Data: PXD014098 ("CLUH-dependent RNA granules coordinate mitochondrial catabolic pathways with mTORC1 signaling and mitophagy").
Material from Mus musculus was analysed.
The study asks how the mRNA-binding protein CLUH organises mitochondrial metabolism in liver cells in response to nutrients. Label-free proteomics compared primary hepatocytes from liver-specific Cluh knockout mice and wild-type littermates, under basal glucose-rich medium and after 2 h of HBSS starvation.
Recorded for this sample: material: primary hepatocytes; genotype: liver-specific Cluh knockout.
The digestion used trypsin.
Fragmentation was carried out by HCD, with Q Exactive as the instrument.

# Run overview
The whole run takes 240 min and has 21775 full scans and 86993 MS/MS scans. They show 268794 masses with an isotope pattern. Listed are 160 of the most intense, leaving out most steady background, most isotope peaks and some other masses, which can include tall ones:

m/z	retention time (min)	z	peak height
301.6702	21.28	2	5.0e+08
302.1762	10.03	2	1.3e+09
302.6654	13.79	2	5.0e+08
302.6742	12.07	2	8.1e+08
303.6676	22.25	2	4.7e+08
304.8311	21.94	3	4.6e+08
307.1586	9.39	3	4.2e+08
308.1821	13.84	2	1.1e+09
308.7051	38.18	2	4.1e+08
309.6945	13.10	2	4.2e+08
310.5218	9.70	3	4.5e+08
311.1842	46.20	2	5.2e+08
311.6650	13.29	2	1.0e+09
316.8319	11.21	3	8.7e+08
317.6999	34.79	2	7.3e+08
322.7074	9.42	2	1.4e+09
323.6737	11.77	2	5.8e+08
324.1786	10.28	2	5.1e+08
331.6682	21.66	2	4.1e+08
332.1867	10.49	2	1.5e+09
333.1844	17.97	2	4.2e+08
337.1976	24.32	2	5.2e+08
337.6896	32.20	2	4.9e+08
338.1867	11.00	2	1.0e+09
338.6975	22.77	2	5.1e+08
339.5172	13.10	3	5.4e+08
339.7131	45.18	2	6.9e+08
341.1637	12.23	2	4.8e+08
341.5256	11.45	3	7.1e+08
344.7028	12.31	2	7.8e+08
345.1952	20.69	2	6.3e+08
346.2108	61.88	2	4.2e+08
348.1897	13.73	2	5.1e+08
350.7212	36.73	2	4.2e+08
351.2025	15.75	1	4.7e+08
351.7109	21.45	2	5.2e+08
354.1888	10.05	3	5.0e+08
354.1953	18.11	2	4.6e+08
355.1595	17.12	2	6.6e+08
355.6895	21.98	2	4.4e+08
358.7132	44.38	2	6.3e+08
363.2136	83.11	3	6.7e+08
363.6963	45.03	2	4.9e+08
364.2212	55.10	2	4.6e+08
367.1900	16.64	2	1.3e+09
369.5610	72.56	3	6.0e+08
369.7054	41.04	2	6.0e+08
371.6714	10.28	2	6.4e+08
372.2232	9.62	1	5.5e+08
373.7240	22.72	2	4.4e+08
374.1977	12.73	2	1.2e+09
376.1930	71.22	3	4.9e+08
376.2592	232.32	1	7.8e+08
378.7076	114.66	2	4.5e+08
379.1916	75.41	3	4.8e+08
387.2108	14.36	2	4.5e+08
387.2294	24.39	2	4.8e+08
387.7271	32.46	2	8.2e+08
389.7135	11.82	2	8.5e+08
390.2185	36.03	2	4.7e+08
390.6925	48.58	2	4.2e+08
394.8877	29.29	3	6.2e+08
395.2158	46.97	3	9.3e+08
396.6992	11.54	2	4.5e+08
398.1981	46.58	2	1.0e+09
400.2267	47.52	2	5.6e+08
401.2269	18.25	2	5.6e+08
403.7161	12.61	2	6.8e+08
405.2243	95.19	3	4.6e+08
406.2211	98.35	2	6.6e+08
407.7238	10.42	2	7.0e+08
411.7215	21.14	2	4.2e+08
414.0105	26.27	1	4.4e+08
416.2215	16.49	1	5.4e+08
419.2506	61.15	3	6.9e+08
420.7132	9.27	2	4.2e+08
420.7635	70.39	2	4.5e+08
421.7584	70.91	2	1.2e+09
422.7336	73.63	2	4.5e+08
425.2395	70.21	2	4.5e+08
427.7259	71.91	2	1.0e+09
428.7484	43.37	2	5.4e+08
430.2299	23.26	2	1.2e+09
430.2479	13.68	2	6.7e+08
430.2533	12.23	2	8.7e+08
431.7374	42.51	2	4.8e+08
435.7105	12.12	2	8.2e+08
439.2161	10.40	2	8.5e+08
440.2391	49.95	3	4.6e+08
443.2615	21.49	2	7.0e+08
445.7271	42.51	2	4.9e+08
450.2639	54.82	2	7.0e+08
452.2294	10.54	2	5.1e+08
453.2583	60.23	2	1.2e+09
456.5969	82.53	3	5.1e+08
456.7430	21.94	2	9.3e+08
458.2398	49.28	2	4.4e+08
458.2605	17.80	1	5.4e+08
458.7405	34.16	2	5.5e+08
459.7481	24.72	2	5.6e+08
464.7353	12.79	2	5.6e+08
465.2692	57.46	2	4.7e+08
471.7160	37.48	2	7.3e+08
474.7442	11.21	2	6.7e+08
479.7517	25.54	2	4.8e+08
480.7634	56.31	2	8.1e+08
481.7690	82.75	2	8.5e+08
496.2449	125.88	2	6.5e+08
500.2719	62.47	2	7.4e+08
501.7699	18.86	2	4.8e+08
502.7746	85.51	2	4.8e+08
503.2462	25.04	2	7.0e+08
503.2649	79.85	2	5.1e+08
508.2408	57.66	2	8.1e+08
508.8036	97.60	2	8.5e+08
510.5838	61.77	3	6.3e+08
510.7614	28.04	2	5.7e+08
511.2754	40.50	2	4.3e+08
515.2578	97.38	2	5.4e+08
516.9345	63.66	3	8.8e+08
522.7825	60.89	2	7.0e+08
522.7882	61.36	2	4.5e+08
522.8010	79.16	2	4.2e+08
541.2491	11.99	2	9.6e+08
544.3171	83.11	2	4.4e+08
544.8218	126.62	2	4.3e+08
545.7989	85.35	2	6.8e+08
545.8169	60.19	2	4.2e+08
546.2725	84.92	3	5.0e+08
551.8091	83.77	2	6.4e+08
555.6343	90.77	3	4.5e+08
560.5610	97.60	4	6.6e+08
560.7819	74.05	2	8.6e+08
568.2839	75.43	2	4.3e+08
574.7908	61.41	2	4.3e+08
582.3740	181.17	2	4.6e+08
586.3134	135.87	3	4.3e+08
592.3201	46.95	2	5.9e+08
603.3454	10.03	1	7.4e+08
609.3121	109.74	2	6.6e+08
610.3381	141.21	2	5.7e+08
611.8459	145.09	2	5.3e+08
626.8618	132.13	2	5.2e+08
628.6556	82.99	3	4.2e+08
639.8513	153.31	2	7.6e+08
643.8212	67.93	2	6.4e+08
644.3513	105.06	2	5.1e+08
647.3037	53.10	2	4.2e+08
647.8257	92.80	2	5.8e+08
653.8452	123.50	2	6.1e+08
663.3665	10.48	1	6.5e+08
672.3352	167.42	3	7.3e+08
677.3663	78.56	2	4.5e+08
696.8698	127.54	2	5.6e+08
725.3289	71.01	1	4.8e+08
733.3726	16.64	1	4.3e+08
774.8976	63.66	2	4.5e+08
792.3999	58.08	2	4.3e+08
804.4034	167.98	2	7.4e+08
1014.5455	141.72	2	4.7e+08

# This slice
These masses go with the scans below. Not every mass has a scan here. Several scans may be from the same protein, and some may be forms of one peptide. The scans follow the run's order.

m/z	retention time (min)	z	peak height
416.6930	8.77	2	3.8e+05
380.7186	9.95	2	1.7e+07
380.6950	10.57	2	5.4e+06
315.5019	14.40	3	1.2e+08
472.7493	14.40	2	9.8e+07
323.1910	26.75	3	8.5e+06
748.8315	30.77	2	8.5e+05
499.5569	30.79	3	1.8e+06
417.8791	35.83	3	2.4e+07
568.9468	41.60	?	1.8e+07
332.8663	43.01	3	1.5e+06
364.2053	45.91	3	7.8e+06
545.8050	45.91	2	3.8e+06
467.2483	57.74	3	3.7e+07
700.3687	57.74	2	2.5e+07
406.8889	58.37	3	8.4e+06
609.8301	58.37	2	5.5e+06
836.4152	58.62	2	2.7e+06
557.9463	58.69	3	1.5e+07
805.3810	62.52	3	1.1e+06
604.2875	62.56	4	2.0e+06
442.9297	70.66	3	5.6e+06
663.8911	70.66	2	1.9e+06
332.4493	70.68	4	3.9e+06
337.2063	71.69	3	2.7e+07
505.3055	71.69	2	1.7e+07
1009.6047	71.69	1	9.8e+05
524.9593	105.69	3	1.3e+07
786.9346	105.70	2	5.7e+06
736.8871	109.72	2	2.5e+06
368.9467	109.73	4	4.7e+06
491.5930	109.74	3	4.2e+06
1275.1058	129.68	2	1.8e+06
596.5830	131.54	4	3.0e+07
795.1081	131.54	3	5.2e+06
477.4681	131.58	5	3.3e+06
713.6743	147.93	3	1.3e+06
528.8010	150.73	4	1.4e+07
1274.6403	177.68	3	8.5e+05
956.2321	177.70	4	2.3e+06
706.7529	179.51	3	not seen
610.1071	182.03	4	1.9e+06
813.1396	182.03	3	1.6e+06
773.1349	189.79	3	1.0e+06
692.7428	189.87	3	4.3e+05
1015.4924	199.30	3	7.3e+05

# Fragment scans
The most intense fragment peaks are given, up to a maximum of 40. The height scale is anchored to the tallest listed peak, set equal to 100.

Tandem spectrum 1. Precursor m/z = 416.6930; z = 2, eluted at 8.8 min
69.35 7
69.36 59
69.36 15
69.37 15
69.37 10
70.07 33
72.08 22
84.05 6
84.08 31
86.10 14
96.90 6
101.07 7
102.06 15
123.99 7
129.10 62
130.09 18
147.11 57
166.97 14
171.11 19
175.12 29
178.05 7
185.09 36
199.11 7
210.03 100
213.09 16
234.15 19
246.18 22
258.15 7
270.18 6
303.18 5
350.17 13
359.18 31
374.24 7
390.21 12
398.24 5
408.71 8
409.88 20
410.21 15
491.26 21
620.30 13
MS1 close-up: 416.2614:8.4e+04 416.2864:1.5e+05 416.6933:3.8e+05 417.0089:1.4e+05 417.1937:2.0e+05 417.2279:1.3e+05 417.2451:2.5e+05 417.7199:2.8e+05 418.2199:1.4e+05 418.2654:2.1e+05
What it could be:
* DPETSQR | 99%
Fragment assignments: immonium P 70.07, immonium E-H2O 84.05, immonium Q 101.07, immonium E 102.06, y1 175.12, a2 185.09, b2 213.09, y2 303.18, y6-H2O²⁺ 350.17, y6²⁺ 359.18, y3 390.21, y4 491.26, y5 620.30

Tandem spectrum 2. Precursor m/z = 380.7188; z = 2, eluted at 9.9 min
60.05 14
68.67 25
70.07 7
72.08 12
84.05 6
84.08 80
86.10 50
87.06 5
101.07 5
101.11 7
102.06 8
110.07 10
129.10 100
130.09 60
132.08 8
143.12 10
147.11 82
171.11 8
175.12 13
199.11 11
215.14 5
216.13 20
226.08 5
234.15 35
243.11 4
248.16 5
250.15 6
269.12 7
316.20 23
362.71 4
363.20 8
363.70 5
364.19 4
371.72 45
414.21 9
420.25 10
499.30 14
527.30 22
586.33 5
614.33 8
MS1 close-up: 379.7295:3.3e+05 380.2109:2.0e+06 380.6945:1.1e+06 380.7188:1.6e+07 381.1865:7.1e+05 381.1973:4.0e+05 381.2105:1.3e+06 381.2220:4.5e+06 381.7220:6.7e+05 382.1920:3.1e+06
What it could be:
* ERAGLSK | 98%
Fragment assignments: immonium S 60.05, immonium E-H2O 84.05, immonium K-NH3 84.08, immonium L/I 86.10, immonium K 101.11, a1 102.06, y1-H2O 129.10, y1-NH3 130.09, int. GL-CO 143.12, y1 147.11, int. GL 171.11, y2-H2O 216.13, y2 234.15, b2-NH3 269.12, y6²⁺ 316.20, p-H2O²⁺ 371.72, b4 414.21, a5 499.30, b5 527.30, a6 586.33, b6 614.33

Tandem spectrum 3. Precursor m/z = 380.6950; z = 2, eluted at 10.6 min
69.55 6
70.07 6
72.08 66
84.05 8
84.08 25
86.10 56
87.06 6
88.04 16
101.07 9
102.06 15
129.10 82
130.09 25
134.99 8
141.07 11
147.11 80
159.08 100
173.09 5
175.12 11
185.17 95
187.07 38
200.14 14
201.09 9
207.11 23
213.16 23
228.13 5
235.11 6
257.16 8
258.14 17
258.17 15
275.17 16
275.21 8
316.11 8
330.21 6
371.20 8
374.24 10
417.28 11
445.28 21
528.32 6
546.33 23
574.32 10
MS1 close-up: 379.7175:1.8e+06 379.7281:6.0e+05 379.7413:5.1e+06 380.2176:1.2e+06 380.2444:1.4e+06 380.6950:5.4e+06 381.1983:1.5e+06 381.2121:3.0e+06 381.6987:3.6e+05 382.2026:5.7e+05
What it could be:
* DAEAVQK | 99%
Fragment assignments: immonium V 72.08, immonium E-H2O 84.05, immonium K-NH3 84.08, a1 88.04, immonium Q 101.07, immonium E 102.06, y1-H2O 129.10, y1-NH3 130.09, y1 147.11, a2 159.08, int. AE-CO 173.09, b2 187.07, int. VQ-CO 200.14, int. AE 201.09, int. VQ 228.13, y2-H2O 257.16, y2-NH3 258.14, y2 275.17, b3 316.11, y3 374.24, y4 445.28, y5 574.32

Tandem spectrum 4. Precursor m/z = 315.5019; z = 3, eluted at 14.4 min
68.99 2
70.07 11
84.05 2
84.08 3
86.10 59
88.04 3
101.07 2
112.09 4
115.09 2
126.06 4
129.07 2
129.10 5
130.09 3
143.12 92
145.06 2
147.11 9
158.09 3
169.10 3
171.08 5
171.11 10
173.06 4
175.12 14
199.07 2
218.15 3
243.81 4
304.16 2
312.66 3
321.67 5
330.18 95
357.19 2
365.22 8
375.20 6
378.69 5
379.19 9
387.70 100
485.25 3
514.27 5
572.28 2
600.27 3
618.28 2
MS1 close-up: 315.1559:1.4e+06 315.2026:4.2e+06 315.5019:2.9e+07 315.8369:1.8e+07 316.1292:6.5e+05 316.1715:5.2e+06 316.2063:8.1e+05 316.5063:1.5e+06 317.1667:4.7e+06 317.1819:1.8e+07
What it could be:
* GLDGARAER | 99%
Fragment assignments: immonium E-H2O 84.05, immonium L/I 86.10, immonium D 88.04, int. GA-CO 101.07, immonium R-NH3 112.09, int. GA 129.07, a2 143.12, int. DG-CO 145.06, y1-NH3 158.09, b2 171.11, int. DG 173.06, y1 175.12, y2 304.16, y6-NH3²⁺ 321.67, y6²⁺ 330.18, y3-H2O 357.19, y3 375.20, y7-H2O²⁺ 378.69, y7-NH3²⁺ 379.19, y7²⁺ 387.70, y4-NH3 514.27

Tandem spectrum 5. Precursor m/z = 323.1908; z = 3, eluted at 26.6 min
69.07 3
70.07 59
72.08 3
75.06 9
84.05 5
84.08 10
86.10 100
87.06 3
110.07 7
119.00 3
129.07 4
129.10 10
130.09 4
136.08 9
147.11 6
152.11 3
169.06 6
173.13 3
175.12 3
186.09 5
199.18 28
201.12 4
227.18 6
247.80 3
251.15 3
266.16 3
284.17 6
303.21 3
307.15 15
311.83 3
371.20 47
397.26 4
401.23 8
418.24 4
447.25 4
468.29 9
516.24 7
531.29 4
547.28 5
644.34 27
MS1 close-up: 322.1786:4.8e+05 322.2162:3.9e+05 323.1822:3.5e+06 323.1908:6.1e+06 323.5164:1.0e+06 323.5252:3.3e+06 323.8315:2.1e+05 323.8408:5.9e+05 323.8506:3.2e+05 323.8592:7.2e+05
What it could be:
* ILPPEDRK | 99%
Fragment assignments: immonium P 70.07, immonium E-H2O 84.05, immonium K-NH3 84.08, immonium L/I 86.10, y1-H2O 129.10, y1-NH3 130.09, y1 147.11, y2²⁺ 152.11, a2 199.18, b2 227.18, y6³⁺ 247.80, y2 303.21, y6²⁺ 371.20, y3 418.24, y4 547.28, y5 644.34

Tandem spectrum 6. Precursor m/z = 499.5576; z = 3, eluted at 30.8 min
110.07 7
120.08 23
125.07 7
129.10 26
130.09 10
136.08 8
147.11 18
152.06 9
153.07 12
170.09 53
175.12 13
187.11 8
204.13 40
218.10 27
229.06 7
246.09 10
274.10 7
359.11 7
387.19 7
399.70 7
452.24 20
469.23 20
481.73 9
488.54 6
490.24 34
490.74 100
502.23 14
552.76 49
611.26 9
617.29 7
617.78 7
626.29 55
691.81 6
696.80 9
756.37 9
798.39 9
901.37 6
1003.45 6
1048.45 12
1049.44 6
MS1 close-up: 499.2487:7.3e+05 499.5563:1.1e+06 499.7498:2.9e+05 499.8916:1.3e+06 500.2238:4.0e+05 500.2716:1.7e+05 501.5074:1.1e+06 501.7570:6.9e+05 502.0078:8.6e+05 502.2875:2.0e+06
What it could be:
* NMFTNQDRNGDGK | 99%
Fragment assignments: immonium F 120.08, y1-H2O 129.10, y1-NH3 130.09, y1 147.11, y2-NH3 187.11, y2 204.13, a2 218.10, b2-NH3 229.06, b2 246.09, y9²⁺ 502.23, y10²⁺ 552.76, y11-H2O²⁺ 617.29, y11-NH3²⁺ 617.78, y11²⁺ 626.29, y12²⁺ 691.81, y9 1003.45

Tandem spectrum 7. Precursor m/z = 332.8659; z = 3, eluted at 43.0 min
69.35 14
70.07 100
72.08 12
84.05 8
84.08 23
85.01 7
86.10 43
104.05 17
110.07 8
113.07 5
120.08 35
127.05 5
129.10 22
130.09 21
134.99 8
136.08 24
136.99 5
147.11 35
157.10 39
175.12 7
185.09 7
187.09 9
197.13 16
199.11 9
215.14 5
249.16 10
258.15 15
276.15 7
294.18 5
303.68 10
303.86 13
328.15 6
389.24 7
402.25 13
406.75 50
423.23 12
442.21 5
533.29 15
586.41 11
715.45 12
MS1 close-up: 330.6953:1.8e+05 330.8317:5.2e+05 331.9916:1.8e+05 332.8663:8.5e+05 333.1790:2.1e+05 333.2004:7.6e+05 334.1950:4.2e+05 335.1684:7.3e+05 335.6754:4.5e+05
What it could be:
* SPPELRVAK | 99%
Fragment assignments: immonium P 70.07, immonium V 72.08, immonium E-H2O 84.05, immonium K-NH3 84.08, immonium L/I 86.10, y1-H2O 129.10, y1-NH3 130.09, y1 147.11, a2 157.10, b2 185.09, y8³⁺ 303.86, y7²⁺ 406.75, y5 586.41, y6 715.45

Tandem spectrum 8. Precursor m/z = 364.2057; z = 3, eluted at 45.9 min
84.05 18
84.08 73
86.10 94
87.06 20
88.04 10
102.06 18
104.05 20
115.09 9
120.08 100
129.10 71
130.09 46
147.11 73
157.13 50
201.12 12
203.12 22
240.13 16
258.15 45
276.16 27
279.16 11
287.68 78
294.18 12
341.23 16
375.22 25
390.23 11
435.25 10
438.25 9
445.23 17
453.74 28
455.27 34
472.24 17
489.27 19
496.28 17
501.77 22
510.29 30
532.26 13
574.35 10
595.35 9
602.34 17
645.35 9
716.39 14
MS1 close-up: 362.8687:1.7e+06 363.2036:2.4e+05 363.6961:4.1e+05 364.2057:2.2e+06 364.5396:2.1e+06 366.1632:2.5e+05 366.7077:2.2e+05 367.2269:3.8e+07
What it could be:
* ALRNFNVEK | 99%
Fragment assignments: immonium E-H2O 84.05, immonium K-NH3 84.08, immonium L/I 86.10, immonium N 87.06, immonium E 102.06, immonium F 120.08, y1-H2O 129.10, y1-NH3 130.09, y1 147.11, a2 157.13, y2-H2O 258.15, y2 276.16, b3 341.23, y3 375.22, b4-NH3 438.25, y7-NH3²⁺ 445.23, y7²⁺ 453.74, b4 455.27, y4-NH3 472.24, y4 489.27, y8-NH3²⁺ 501.77, y8²⁺ 510.29, int. RNFN 532.26, a5 574.35, b5 602.34

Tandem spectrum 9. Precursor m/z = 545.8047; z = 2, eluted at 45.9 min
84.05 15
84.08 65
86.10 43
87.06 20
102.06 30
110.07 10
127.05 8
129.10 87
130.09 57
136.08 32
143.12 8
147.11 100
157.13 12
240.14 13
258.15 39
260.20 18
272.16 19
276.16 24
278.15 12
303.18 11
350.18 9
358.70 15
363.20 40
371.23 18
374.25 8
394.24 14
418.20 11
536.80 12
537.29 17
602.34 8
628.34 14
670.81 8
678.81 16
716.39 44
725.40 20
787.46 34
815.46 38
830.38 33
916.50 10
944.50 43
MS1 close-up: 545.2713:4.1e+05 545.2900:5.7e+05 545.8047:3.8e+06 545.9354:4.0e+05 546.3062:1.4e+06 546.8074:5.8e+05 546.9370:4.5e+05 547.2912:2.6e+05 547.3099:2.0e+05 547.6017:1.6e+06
The same neutral mass as scan 8, at another charge and at about the same time. The peaks in common include that scan's b5, y1 and y2.
What it could be:
* ALRNFNVEK | 95%
Fragment assignments: immonium E-H2O 84.05, immonium K-NH3 84.08, immonium L/I 86.10, immonium N 87.06, immonium E 102.06, y1-H2O 129.10, y1-NH3 130.09, y1 147.11, a2 157.13, y2-H2O 258.15, y2 276.16, b6-NH3²⁺ 350.18, b6²⁺ 358.70, p-H2O²⁺ 536.80, p-NH3²⁺ 537.29, b5 602.34, b6 716.39, a7 787.46, b7 815.46, a8 916.50, b8 944.50

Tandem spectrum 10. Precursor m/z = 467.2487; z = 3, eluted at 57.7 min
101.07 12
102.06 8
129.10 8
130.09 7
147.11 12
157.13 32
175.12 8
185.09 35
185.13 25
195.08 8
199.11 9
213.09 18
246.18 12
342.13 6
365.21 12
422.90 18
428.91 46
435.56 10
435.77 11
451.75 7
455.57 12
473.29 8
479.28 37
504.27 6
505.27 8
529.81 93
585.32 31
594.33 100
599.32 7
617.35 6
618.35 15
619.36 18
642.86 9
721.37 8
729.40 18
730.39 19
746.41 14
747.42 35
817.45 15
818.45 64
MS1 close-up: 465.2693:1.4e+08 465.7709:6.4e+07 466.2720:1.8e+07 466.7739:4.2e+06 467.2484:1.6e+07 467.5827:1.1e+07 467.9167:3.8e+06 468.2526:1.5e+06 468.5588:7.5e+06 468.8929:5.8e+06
Relative to scan 1, the neutral mass is about 567.35 Da heavier. Shared peaks include that scan's b2 and y1. Shifted by that mass, divided by the ion's charge: scan 1's y6²⁺ to 642.86 (y11²⁺ here).
What it could be:
* DPETSQRLANLR | 99%
Fragment assignments: immonium Q 101.07, immonium E 102.06, int. LA-CO 157.13, y1 175.12, a2 185.09, int. LA 185.13, b2-H2O 195.08, b2 213.09, b3 342.13, y11³⁺ 428.91, y7²⁺ 435.77, y8²⁺ 479.28, y9²⁺ 529.81, y10-H2O²⁺ 585.32, y10²⁺ 594.33, y11²⁺ 642.86

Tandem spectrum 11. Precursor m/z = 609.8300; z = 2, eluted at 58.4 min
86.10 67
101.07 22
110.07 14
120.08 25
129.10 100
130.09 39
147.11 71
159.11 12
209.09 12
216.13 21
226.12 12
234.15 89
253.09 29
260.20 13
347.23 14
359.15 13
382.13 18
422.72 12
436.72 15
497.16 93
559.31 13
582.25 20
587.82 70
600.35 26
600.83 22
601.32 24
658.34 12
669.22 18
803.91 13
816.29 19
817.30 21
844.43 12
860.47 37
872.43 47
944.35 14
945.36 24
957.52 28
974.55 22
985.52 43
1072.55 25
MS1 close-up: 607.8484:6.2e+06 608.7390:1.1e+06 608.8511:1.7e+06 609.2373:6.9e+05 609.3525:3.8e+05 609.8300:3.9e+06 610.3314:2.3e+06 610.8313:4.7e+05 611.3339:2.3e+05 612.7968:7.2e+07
What it could be:
* TPLRDSMALSK | 90%
Fragment assignments: immonium L/I 86.10, y1-H2O 129.10, y1-NH3 130.09, y1 147.11, y2-H2O 216.13, y2 234.15, y3 347.23, b8²⁺ 436.72, y10²⁺ 559.31, p-H2O²⁺ 600.83, p-NH3²⁺ 601.32, b8 872.43, a9 957.52, b9 985.52, b10 1072.55

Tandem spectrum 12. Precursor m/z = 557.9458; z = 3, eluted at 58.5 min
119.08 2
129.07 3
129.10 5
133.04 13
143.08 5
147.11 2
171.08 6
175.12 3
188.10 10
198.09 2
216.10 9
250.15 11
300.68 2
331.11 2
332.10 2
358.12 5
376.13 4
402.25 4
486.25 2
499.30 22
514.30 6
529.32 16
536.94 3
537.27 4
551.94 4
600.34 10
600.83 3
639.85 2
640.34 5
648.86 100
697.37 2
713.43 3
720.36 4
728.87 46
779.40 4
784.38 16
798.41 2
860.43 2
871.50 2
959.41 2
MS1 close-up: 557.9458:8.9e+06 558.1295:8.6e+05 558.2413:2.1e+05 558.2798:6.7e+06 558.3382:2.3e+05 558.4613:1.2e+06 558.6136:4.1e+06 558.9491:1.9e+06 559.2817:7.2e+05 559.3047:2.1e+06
What it could be:
* NTC(+57.02)PGDRSAITPGGLR | 99%
Fragment assignments: immonium C(cam) 133.04, y1 175.12, a2 188.10, b2-H2O 198.09, b2 216.10, y5²⁺ 250.15, y6²⁺ 300.68, b3-H2O 358.12, b3 376.13, y4 402.25, y14³⁺ 486.25, y5 499.30, y10²⁺ 514.30, p-H2O³⁺ 551.94, y6 600.34, y13-H2O²⁺ 639.85, y13-NH3²⁺ 640.34, y13²⁺ 648.86, y7 713.43, y14-NH3²⁺ 720.36, y14²⁺ 728.87, y15²⁺ 779.40, y9 871.50, b9 959.41

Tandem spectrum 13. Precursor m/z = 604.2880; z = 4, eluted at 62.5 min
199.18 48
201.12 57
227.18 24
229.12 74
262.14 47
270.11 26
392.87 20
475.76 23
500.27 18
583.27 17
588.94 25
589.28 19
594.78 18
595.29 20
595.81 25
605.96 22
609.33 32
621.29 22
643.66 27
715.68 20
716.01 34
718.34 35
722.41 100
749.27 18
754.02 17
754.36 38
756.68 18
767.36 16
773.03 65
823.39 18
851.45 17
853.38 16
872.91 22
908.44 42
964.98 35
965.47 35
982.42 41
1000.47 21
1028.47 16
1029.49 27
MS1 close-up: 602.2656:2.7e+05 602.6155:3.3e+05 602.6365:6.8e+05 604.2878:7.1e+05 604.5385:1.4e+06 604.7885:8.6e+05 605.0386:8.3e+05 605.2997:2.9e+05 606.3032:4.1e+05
What it could be:
* PGDSELAVQEPDRRSPGTMEDK | 99%
Fragment assignments: y2 262.14, b3 270.11, y10³⁺ 392.87, y16³⁺ 605.96, y17³⁺ 643.66, y19³⁺ 715.68, y19³⁺ iso1 716.01, b20³⁺ 718.34, y20³⁺ 754.02, y20³⁺ iso1 754.36, b21³⁺ 756.68, y21³⁺ 773.03, y14²⁺ 823.39, y15²⁺ 872.91, y16²⁺ 908.44, y17²⁺ 964.98

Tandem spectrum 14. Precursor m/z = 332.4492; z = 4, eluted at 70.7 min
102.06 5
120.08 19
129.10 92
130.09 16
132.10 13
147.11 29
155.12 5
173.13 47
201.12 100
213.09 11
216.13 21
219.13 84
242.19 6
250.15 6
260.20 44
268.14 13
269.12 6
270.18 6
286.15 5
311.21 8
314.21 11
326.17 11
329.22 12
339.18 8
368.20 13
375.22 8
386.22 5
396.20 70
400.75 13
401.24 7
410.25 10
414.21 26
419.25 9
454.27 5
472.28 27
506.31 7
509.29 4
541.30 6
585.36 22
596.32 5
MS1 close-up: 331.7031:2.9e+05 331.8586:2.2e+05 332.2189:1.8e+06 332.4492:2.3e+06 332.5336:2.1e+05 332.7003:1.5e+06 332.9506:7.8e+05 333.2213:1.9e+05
What it could be:
* ERAGLSKLPDLK | 99%
Fragment assignments: a1 102.06, y1-H2O 129.10, y1-NH3 130.09, y1 147.11, y2-H2O 242.19, y2 260.20, b2-H2O 268.14, b2-NH3 269.12, b2 286.15, int. LPD 326.17, int. LSK 329.22, b3-H2O 339.18, y3 375.22, a4 386.22, b4-H2O 396.20, y7²⁺ 400.75, b4 414.21, b8-H2O²⁺ 419.25, y4-H2O 454.27, y4 472.28, b5-H2O 509.29, y5 585.36, b6-H2O 596.32

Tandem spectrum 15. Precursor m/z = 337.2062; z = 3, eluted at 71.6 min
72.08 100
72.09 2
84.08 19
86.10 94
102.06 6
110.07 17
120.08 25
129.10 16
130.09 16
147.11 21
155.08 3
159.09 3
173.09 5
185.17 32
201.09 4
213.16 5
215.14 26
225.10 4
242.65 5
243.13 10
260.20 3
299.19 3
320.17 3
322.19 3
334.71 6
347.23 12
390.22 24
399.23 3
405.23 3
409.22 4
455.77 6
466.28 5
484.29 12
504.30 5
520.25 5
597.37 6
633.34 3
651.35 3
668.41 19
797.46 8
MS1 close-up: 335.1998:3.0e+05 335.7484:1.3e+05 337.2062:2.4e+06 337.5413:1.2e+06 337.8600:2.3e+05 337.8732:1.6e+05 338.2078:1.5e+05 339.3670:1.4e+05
What it could be:
* VLEALHSIK | 99%
Fragment assignments: immonium V 72.08, immonium K-NH3 84.08, immonium L/I 86.10, immonium E 102.06, immonium H 110.07, y1-H2O 129.10, y1-NH3 130.09, y1 147.11, int. EA-CO 173.09, a2 185.17, int. EA 201.09, b2 213.16, int. LE-CO 215.14, int. HS 225.10, y4²⁺ 242.65, int. LE 243.13, y2 260.20, y5²⁺ 299.19, int. ALH 322.19, y6²⁺ 334.71, y3 347.23, y7-H2O²⁺ 390.22, y7²⁺ 399.23, y8²⁺ 455.77, y4-H2O 466.28, y4 484.29, y5 597.37, y6 668.41, y7 797.46

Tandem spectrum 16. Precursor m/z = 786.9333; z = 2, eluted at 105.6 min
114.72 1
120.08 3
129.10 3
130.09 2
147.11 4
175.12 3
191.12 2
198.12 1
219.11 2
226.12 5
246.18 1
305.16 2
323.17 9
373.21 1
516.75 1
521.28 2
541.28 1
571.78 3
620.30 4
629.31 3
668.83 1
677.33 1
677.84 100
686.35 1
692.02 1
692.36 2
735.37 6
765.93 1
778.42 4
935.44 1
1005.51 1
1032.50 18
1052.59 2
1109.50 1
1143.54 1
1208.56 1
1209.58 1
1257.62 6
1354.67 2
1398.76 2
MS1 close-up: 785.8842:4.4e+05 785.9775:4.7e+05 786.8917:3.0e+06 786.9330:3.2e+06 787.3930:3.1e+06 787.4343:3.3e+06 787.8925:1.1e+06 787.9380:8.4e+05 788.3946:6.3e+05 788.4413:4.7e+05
What it could be:
* LANLRQQVEQFAR | 90%
Fragment assignments: immonium F 120.08, y1 175.12, y4 521.28, y11-NH3²⁺ 686.35, p-NH3²⁺ 778.42, y8 1005.51, b9 1052.59, b12 1398.76

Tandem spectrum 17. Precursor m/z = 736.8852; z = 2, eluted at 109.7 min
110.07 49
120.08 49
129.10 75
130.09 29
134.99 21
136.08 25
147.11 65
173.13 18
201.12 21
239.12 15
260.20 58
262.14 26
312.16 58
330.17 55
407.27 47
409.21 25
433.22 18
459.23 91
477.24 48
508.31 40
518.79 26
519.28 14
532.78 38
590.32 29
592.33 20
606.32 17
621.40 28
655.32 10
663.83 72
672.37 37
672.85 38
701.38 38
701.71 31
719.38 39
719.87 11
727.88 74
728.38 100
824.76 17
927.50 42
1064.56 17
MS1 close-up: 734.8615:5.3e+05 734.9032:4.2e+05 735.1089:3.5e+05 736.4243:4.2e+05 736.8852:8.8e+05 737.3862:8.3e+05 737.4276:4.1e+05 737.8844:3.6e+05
What it could be:
* EFRLPIGNHFDK | 99%
Fragment assignments: immonium H 110.07, immonium F 120.08, y1-H2O 129.10, y1-NH3 130.09, y1 147.11, y2 262.14, y3 409.21, b3 433.22, b9²⁺ 532.78, y10-NH3²⁺ 590.32, b10²⁺ 606.32, b11-NH3²⁺ 655.32, b11²⁺ 663.83, y11²⁺ 672.37, p-H2O²⁺ 727.88, p-NH3²⁺ 728.38, b8 927.50, b9 1064.56

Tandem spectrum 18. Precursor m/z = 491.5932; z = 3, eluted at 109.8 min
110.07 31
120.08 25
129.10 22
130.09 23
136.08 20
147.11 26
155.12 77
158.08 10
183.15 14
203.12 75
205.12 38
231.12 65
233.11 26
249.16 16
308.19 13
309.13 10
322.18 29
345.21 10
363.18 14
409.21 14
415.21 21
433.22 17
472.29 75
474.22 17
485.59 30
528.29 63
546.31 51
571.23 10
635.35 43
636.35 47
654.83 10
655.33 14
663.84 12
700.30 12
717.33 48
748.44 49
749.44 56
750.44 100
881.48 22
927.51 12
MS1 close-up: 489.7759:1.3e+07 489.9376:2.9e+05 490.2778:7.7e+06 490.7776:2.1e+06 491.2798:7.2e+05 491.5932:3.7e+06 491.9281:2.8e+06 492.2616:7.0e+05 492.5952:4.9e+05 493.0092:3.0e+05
Same neutral mass as scan 17, in a different charge state and at about the same time. The peaks in common include scan 17's b3, b8, b11²⁺, y1 and y3.
What it could be:
* EFRLPIGNHFDK | 99%
Fragment assignments: immonium H 110.07, immonium F 120.08, y1-H2O 129.10, y1-NH3 130.09, y1 147.11, int. GNH 309.13, b5²⁺ 322.18, y3 409.21, b3-H2O 415.21, b3 433.22, p-H2O³⁺ 485.59, b4-H2O 528.29, b4 546.31, b11-H2O²⁺ 654.83, b11-H2O²⁺ iso1 655.33, b11²⁺ 663.84, y6-NH3 700.30, y6 717.33, b8 927.51

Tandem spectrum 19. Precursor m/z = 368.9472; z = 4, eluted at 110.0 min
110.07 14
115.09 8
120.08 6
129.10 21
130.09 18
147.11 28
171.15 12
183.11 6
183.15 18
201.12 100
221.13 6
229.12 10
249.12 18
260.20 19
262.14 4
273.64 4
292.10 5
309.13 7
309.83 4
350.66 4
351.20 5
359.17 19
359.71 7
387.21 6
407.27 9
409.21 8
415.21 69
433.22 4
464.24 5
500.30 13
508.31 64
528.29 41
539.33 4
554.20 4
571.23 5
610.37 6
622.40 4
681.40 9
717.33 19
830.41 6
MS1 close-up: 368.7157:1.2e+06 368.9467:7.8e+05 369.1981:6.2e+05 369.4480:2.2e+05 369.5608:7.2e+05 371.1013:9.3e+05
Same neutral mass as scan 18, at another charge and at about the same time. Shared peaks include scan 18's b3, y1, y3 and y6.
What it could be:
* EFRLPIGNHFDK | 99%
Fragment assignments: immonium H 110.07, immonium F 120.08, y1-H2O 129.10, y1-NH3 130.09, y1 147.11, a2 249.12, y2 262.14, y4²⁺ 273.64, int. GNH 309.13, y8³⁺ 309.83, y6-NH3²⁺ 350.66, y6²⁺ 359.17, y3 409.21, b3-H2O 415.21, b3 433.22, y8²⁺ 464.24, b4-H2O 528.29, y6 717.33, y7 830.41

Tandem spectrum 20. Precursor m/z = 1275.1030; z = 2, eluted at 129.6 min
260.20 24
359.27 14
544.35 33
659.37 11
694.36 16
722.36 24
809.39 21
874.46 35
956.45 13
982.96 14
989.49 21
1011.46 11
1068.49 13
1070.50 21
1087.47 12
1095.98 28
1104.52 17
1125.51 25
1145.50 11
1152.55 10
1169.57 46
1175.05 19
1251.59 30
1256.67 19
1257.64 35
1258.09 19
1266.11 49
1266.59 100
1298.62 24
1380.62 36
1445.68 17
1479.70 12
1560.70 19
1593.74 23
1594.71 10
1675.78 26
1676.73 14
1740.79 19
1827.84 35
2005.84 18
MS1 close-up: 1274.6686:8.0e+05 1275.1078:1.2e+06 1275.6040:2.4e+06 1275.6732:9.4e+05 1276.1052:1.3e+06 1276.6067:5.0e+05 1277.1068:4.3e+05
What it could be:
* SIVNNGHSFNVEFDDSQDNAVLK | 99%
Fragment assignments: y2 260.20, y3 359.27, y5 544.35, y6 659.37, a7 694.36, b7 722.36, b8 809.39, y8 874.46, b9 956.45, y17²⁺ 982.96, y9 989.49, y18²⁺ 1011.46, y19²⁺ 1068.49, b10 1070.50, b20-NH3²⁺ 1087.47, b20²⁺ 1095.98, y10 1104.52, y20²⁺ 1125.51, b21²⁺ 1145.50, b11-NH3 1152.55, b11 1169.57, y21²⁺ 1175.05, y11 1251.59, p-H2O²⁺ 1266.11, p-NH3²⁺ 1266.59, b12 1298.62, y12 1380.62, b13 1445.68, y13 1479.70, b14 1560.70, y14 1593.74, y15 1740.79, y16 1827.84, b18 2005.84

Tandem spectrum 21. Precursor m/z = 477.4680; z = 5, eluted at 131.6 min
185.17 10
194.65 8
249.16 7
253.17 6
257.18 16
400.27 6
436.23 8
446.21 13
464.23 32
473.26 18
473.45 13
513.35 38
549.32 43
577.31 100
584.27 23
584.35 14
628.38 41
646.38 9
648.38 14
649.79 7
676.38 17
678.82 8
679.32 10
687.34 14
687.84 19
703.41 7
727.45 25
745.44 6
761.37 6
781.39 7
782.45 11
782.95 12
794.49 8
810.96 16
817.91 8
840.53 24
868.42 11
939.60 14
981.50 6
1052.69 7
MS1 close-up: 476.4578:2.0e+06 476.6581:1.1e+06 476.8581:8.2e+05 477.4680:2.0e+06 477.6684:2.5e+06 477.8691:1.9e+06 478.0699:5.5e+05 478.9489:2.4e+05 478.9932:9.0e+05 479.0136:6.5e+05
What it could be:
* RGYSLVSGGTDTHLVLVDLRPK | 99%
Fragment assignments: y4²⁺ 257.18, y3 400.27, a4 436.23, b4-H2O 446.21, b4 464.23, y4 513.35, a5 549.32, b5 577.31, y5 628.38, a6 648.38, b6 676.38, y12²⁺ 703.41, y6 727.45, y14²⁺ 782.45, y15²⁺ 810.96, y7 840.53, y8 939.60, y9 1052.69

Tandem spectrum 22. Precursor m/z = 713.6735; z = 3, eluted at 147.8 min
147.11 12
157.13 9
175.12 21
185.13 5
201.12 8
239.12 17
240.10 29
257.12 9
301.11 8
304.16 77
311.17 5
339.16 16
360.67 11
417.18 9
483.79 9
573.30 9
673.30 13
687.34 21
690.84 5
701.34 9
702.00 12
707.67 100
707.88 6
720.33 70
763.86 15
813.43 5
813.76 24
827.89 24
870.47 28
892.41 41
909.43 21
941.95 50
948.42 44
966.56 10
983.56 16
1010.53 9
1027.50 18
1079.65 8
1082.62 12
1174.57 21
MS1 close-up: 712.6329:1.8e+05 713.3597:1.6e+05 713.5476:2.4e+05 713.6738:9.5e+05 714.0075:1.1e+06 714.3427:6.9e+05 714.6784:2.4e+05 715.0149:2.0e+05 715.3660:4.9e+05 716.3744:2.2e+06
What it could be:
* QQVEQFARGFPMPGFDER | 90%
Fragment assignments: y1 175.12, b2-H2O 239.12, b2-NH3 240.10, b2 257.12, y2 304.16, b3-NH3 339.16, y6²⁺ 360.67, int. PGFD 417.18, b12-H2O²⁺ 701.34, p-H2O³⁺ 707.67, y6 720.33, y13²⁺ 763.86, y14²⁺ 827.89, y15²⁺ 892.41, b16-H2O²⁺ 909.43, y16²⁺ 941.95, y8 948.42, b9-NH3 1027.50, b10-NH3 1174.57

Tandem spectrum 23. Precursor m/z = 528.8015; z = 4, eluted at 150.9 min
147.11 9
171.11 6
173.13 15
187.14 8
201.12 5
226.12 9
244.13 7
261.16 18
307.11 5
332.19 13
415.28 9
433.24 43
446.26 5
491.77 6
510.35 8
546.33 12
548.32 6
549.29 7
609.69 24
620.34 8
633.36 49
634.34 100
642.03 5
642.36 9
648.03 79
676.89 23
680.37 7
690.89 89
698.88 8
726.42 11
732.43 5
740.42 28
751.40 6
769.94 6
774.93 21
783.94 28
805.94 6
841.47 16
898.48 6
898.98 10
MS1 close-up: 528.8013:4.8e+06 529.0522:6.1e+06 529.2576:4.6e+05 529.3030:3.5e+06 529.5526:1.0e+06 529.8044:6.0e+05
What it could be:
* GLDGARAERVLELVSITANK | 99%
Fragment assignments: y1 147.11, b2 171.11, int. SI-CO 173.13, int. SI 201.12, y2-NH3 244.13, y2 261.16, y3 332.19, y4 433.24, y5 546.33, y17³⁺ 609.69, y6 633.36, b12²⁺ 634.34, y18³⁺ 648.03, b13²⁺ 690.89, y7 732.43, b14²⁺ 740.42, b15-H2O²⁺ 774.93, b15²⁺ 783.94

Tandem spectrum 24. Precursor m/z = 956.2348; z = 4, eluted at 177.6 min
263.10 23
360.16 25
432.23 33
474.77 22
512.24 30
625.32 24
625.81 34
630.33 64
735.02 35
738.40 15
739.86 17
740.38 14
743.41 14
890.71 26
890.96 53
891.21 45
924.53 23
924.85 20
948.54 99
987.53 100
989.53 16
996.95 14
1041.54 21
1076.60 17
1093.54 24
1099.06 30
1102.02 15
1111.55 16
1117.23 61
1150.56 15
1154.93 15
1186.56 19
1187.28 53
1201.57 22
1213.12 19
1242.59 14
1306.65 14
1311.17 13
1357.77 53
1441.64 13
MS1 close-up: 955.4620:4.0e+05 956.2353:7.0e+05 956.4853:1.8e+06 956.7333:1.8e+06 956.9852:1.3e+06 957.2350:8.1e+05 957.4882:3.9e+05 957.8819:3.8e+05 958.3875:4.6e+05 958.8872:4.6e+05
What it could be:
* DFPIANGDRQSPVDIDTATAQHDPALQPLLISYDK | 90%
Fragment assignments: b2 263.10, b3 360.16, y8²⁺ 474.77, y4 512.24, y5 625.32, y6 738.40, y33⁴⁺ 890.71, y33⁴⁺ iso1 890.96, y33⁴⁺ iso2 891.21, y8 948.54, y19²⁺ 1041.54, y9 1076.60, y30³⁺ 1093.54, y20²⁺ 1099.06, y31³⁺ 1117.23, y32³⁺ 1154.93, y33³⁺ 1187.28, b11 1201.57, y22²⁺ 1213.12, y24²⁺ 1311.17, y12 1357.77

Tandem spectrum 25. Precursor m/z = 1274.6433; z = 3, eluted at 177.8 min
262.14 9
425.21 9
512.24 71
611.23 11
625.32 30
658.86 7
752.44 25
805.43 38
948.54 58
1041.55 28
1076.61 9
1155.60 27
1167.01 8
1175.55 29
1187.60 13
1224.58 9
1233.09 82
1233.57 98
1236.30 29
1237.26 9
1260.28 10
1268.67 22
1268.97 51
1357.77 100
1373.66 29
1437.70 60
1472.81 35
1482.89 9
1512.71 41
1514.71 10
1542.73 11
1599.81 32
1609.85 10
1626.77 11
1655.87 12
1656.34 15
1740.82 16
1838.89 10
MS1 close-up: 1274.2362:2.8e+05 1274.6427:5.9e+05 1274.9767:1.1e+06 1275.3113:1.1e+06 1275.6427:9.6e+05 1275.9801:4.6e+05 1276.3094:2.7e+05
The same neutral mass as scan 24, in a different charge state and at about the same time. Recurring here: that scan's y4, y5, y8, y9, y12 and y19²⁺.
What it could be:
* DFPIANGDRQSPVDIDTATAQHDPALQPLLISYDK | 90%
Fragment assignments: y2 262.14, y3 425.21, y4 512.24, y5 625.32, y14²⁺ 805.43, y8 948.54, y19²⁺ 1041.55, y9 1076.61, y21²⁺ 1155.60, b22²⁺ 1175.55, b23²⁺ 1233.09, y34³⁺ 1236.30, p-NH3³⁺ 1268.97, y12 1357.77, b26²⁺ 1373.66, b27²⁺ 1437.70, y13 1472.81, b14 1512.71, b29²⁺ 1542.73, y14 1609.85, b31²⁺ 1655.87, b16 1740.82

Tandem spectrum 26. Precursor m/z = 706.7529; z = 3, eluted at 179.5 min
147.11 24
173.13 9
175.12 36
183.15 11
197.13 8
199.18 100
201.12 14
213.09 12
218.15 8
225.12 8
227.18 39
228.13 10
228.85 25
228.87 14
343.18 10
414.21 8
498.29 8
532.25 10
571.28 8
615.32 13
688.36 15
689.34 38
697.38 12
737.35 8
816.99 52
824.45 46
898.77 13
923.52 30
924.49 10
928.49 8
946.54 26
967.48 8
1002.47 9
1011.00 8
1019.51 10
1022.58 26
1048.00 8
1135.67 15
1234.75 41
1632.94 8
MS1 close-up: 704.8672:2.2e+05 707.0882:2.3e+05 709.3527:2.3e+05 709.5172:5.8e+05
What it could be:
* IISATPSTIVIVVGYESLKK | 90%
Fragment assignments: y1 147.11, int. IS-CO 173.13, a2 199.18, int. IS 201.12, b2 227.18, int. PSTIV 498.29, y15²⁺ 816.99, y7 824.45, y8 923.52, y18²⁺ 946.54, y9 1022.58, y10 1135.67, y11 1234.75, y15 1632.94

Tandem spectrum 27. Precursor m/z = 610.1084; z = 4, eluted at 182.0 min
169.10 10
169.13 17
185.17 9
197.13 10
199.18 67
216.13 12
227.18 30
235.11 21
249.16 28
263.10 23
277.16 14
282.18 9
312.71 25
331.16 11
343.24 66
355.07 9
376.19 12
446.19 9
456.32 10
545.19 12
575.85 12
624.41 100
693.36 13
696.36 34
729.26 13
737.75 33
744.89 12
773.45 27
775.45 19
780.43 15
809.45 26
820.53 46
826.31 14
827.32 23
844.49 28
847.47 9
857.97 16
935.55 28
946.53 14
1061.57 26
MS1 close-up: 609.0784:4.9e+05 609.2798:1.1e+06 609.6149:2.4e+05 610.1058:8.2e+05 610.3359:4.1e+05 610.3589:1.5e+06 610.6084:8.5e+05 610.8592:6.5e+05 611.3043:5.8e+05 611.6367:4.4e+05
What it could be:
* LLSLLRDVYVDSKDPVPALPVK | 90%
Fragment assignments: int. PA 169.10, int. PV-CO 169.13, int. PV 197.13, a2 199.18, int. SK 216.13, b2 227.18, int. PAL 282.18, y6²⁺ 312.71, int. DSK 331.16, y3 343.24, int. DSKD 446.19, y4 456.32, y11²⁺ 575.85, y6 624.41, y20³⁺ 737.75, y21³⁺ 775.45, b14²⁺ 809.45, y8 820.53, b15²⁺ 857.97, y9 935.55

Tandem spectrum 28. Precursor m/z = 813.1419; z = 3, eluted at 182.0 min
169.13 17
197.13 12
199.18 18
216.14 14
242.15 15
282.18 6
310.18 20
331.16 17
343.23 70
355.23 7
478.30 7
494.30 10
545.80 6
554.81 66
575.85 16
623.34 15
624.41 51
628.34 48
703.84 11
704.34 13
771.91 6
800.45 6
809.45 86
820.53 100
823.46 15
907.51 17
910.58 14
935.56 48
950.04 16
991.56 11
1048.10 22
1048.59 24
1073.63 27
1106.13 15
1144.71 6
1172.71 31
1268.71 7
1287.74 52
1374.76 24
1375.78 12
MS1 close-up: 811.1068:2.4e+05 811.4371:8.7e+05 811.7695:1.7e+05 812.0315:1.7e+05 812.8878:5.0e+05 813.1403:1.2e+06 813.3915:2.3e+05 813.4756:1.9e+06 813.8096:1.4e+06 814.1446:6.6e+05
The same neutral mass as scan 27, at another charge and at about the same time. Shared peaks include that scan's b14²⁺, y3, y6, y8, y9 and y11²⁺.
What it could be:
* LLSLLRDVYVDSKDPVPALPVK | 99%
Fragment assignments: int. PV-CO 169.13, int. PV 197.13, a2 199.18, int. SK 216.14, int. PAL 282.18, int. DSK 331.16, y3 343.23, int. PVPAL 478.30, y11²⁺ 575.85, y6 624.41, b14-H2O²⁺ 800.45, b14²⁺ 809.45, y8 820.53, b16²⁺ 907.51, b8 910.58, y9 935.56, b18²⁺ 991.56, b19²⁺ 1048.10, b9 1073.63, y20²⁺ 1106.13, a10 1144.71, b10 1172.71, b11 1287.74, b12 1374.76

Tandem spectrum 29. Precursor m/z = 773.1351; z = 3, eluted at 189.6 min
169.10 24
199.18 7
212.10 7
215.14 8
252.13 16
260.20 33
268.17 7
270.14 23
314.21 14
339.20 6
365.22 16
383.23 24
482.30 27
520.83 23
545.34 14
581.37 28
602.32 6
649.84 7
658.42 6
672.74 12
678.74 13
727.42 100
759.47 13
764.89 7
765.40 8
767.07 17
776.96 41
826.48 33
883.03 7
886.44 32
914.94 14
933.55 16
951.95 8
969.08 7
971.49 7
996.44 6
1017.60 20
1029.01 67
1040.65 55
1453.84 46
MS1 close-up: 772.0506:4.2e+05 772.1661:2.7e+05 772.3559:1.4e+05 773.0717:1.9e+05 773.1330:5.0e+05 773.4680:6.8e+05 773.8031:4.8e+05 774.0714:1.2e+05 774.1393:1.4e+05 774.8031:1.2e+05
What it could be:
* LGIPATIVVPNTTPALTIERLK | 99%
Fragment assignments: int. PA 169.10, int. PN 212.10, int. TI 215.14, int. PAT-H2O 252.13, y2 260.20, int. GIP 268.17, int. PAT 270.14, int. TIV 314.21, int. GIPA 339.20, int. IPAT 383.23, int. PATIV 482.30, y9²⁺ 520.83, y4 545.34, int. PATIVV 581.37, y5 658.42, y19³⁺ 678.74, y13²⁺ 727.42, y6 759.47, y14²⁺ 776.96, y15²⁺ 826.48, y16²⁺ 883.03, y17²⁺ 933.55, y18²⁺ 969.08, y19²⁺ 1017.60, y9 1040.65, y13 1453.84

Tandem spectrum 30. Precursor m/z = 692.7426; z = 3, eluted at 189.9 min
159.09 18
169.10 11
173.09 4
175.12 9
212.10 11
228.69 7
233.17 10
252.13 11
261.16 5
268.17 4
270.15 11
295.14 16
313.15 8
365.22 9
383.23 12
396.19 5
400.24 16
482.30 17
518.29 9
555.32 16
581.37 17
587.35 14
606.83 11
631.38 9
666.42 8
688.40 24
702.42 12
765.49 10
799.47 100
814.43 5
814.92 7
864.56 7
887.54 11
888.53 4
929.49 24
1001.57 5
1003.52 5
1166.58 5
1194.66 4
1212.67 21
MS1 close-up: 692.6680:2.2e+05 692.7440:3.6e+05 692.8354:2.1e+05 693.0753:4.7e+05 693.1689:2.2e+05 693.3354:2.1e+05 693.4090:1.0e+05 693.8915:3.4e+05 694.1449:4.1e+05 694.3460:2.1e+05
Relative to scan 29, this peptide measures about 241.18 Da lighter. Shifted by that mass, divided by the ion's charge: scan 29's y6 to 518.29 (y4 here), y9 to 799.47 (y7 here), y9²⁺ to 400.24 (y7²⁺ here), y13 to 1212.67 (y11 here), y13²⁺ to 606.83 (y11²⁺ here).
What it could be:
* LGIPATIVVPNTTPALTIER | 90%
Fragment assignments: int. PA 169.10, int. AT 173.09, y1 175.12, int. PN 212.10, int. PAT-H2O 252.13, int. GIP 268.17, int. PAT 270.15, int. PNT-H2O 295.14, int. PNT 313.15, int. IPAT 383.23, y7²⁺ 400.24, int. PATIV 482.30, y4 518.29, int. PATIVV 581.37, y11²⁺ 606.83, y5 631.38, b7 666.42, y6 702.42, b8 765.49, y7 799.47, b9 864.56, y9 1001.57, y11-H2O 1194.66, y11 1212.67

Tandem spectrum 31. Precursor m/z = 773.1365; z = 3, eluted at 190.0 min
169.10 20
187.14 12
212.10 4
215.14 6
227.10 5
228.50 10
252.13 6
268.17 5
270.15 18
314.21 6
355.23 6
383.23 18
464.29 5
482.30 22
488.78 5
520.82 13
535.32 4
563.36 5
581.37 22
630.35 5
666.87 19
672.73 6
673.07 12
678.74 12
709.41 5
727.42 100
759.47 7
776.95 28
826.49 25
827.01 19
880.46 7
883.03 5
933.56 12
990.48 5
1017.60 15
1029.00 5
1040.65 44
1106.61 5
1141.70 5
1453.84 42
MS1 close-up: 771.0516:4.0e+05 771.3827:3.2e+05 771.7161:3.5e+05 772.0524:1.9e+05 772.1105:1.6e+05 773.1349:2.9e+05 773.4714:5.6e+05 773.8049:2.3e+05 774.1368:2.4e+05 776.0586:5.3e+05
Same precursor as scan 29 and at about the same time. Recurring here: that scan's y9²⁺, y13, y13²⁺, y14²⁺, y15²⁺, y16²⁺, y17²⁺ and y19²⁺.
What it could be:
* LGIPATIVVPNTTPALTIERLK | 90%
Fragment assignments: int. PA 169.10, int. TI-CO 187.14, int. PN 212.10, int. TI 215.14, int. PAT-H2O 252.13, int. GIP 268.17, int. PAT 270.15, int. TIV 314.21, int. IPAT 383.23, int. PATIV 482.30, y9²⁺ 520.82, b6-H2O 535.32, int. PATIVV 581.37, y13²⁺ 727.42, y6 759.47, y14²⁺ 776.95, y15²⁺ 826.49, y16²⁺ 883.03, y17²⁺ 933.56, y19²⁺ 1017.60, y9 1040.65, y10 1141.70, y13 1453.84

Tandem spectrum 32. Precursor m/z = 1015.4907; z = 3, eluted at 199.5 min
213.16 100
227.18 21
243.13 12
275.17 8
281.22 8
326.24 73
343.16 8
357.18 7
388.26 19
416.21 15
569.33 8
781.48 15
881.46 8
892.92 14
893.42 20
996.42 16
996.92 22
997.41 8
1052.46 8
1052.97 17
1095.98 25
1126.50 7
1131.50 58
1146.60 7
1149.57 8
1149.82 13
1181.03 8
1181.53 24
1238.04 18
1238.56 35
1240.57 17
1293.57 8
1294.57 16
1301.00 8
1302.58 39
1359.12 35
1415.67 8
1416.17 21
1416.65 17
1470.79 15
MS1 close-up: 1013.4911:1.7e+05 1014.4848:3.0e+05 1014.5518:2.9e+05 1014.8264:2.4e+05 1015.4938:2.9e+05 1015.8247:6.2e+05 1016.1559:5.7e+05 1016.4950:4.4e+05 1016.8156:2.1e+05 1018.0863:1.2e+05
What it could be: unassigned

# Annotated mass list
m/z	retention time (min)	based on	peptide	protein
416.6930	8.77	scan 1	DPETSQR	Shmt2
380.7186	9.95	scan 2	ERAGLSK	Tomm20
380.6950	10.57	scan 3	DAEAVQK	Tomm20
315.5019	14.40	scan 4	GLDGARAER	Shmt2
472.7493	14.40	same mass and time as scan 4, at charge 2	GLDGARAER	Shmt2
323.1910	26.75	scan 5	ILPPEDRK	Ndufaf4
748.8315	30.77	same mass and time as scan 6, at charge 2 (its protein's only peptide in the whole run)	NMFTNQDRNGDGK	Fkbp9 (rests on one peptide)
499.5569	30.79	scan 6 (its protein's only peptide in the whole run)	NMFTNQDRNGDGK	Fkbp9 (rests on one peptide)
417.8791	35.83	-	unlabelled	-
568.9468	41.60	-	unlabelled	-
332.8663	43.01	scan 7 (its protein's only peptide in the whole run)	SPPELRVAK	Cyb5r1 (rests on one peptide)
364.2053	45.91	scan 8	ALRNFNVEK	Ndufaf4
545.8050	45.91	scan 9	ALRNFNVEK	Ndufaf4
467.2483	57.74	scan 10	DPETSQRLANLR	Shmt2
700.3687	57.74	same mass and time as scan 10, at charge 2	DPETSQRLANLR	Shmt2
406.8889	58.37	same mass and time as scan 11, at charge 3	TPLRDSMALSK	Sds
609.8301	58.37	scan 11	TPLRDSMALSK	Sds
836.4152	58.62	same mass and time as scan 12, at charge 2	NTC(+57.02)PGDRSAITPGGLR	Shmt2
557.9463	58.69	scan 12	NTC(+57.02)PGDRSAITPGGLR	Shmt2
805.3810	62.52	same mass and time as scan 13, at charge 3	PGDSELAVQEPDRRSPGTMEDK	Slc25a44
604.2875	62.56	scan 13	PGDSELAVQEPDRRSPGTMEDK	Slc25a44
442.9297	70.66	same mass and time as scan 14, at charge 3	ERAGLSKLPDLK	Tomm20
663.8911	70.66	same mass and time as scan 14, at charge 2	ERAGLSKLPDLK	Tomm20
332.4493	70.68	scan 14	ERAGLSKLPDLK	Tomm20
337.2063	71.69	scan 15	VLEALHSIK	Ca2
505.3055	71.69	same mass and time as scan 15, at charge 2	VLEALHSIK	Ca2
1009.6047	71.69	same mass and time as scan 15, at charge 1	VLEALHSIK	Ca2
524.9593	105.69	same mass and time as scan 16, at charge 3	LANLRQQVEQFAR	Shmt2
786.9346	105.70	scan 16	LANLRQQVEQFAR	Shmt2
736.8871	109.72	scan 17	EFRLPIGNHFDK	Ndufaf4
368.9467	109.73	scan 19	EFRLPIGNHFDK	Ndufaf4
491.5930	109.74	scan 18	EFRLPIGNHFDK	Ndufaf4
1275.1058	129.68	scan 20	SIVNNGHSFNVEFDDSQDNAVLK	Ca2
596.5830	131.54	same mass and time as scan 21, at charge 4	RGYSLVSGGTDTHLVLVDLRPK	Shmt2
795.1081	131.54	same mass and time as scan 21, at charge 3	RGYSLVSGGTDTHLVLVDLRPK	Shmt2
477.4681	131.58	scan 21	RGYSLVSGGTDTHLVLVDLRPK	Shmt2
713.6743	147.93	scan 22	QQVEQFARGFPMPGFDER	Shmt2
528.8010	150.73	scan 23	GLDGARAERVLELVSITANK	Shmt2
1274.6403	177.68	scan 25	DFPIANGDRQSPVDIDTATAQHDPALQPLLISYDK	Ca2
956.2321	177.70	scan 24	DFPIANGDRQSPVDIDTATAQHDPALQPLLISYDK	Ca2
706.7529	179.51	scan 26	IISATPSTIVIVVGYESLKK	Slc25a44
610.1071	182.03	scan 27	LLSLLRDVYVDSKDPVPALPVK	Ndufaf4
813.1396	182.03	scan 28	LLSLLRDVYVDSKDPVPALPVK	Ndufaf4
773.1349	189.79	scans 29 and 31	LGIPATIVVPNTTPALTIERLK	Sds
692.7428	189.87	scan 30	LGIPATIVVPNTTPALTIER	Sds
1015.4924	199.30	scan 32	unlabelled	-

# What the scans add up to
- Scans 1, 4, 10, 12, 16, 21, 22 and 23: 8 peptides of Serine hydroxymethyltransferase, mitochondrial (Shmt2, Q9CZN7). These scans cover residues 368-425 and 475-504 of its 504 residues.
- Scans 2, 3 and 14: 3 peptides of Mitochondrial import receptor subunit TOM20 homolog (Tomm20, Q9DCC8). These scans cover residues 50-68 of its 145 residues.
- Scans 5, 8, 9, 17, 18, 19, 27 and 28: 4 peptides of NADH dehydrogenase [ubiquinone] 1 alpha subcomplex assembly factor 4 (Ndufaf4, Q9D1H6). These scans cover residues 8-16, 61-82, 91-102 and 161-168 of its 173 residues.
- Scans 11, 29, 30 and 31: 3 peptides of L-serine dehydratase/L-threonine deaminase (Sds, Q8VBT2). These scans cover residues 11-21 and 79-100 of its 327 residues.
- Scans 13 and 26: 2 peptides of Solute carrier family 25 member 44 (Slc25a44, Q3TMC4). These scans cover residues 2-23 and 301-320 of its 333 residues.
- Scans 15, 20, 24 and 25: 3 peptides of Carbonic anhydrase 2 (Ca2, P00920). These scans cover residues 19-53, 58-80 and 159-167 of its 260 residues.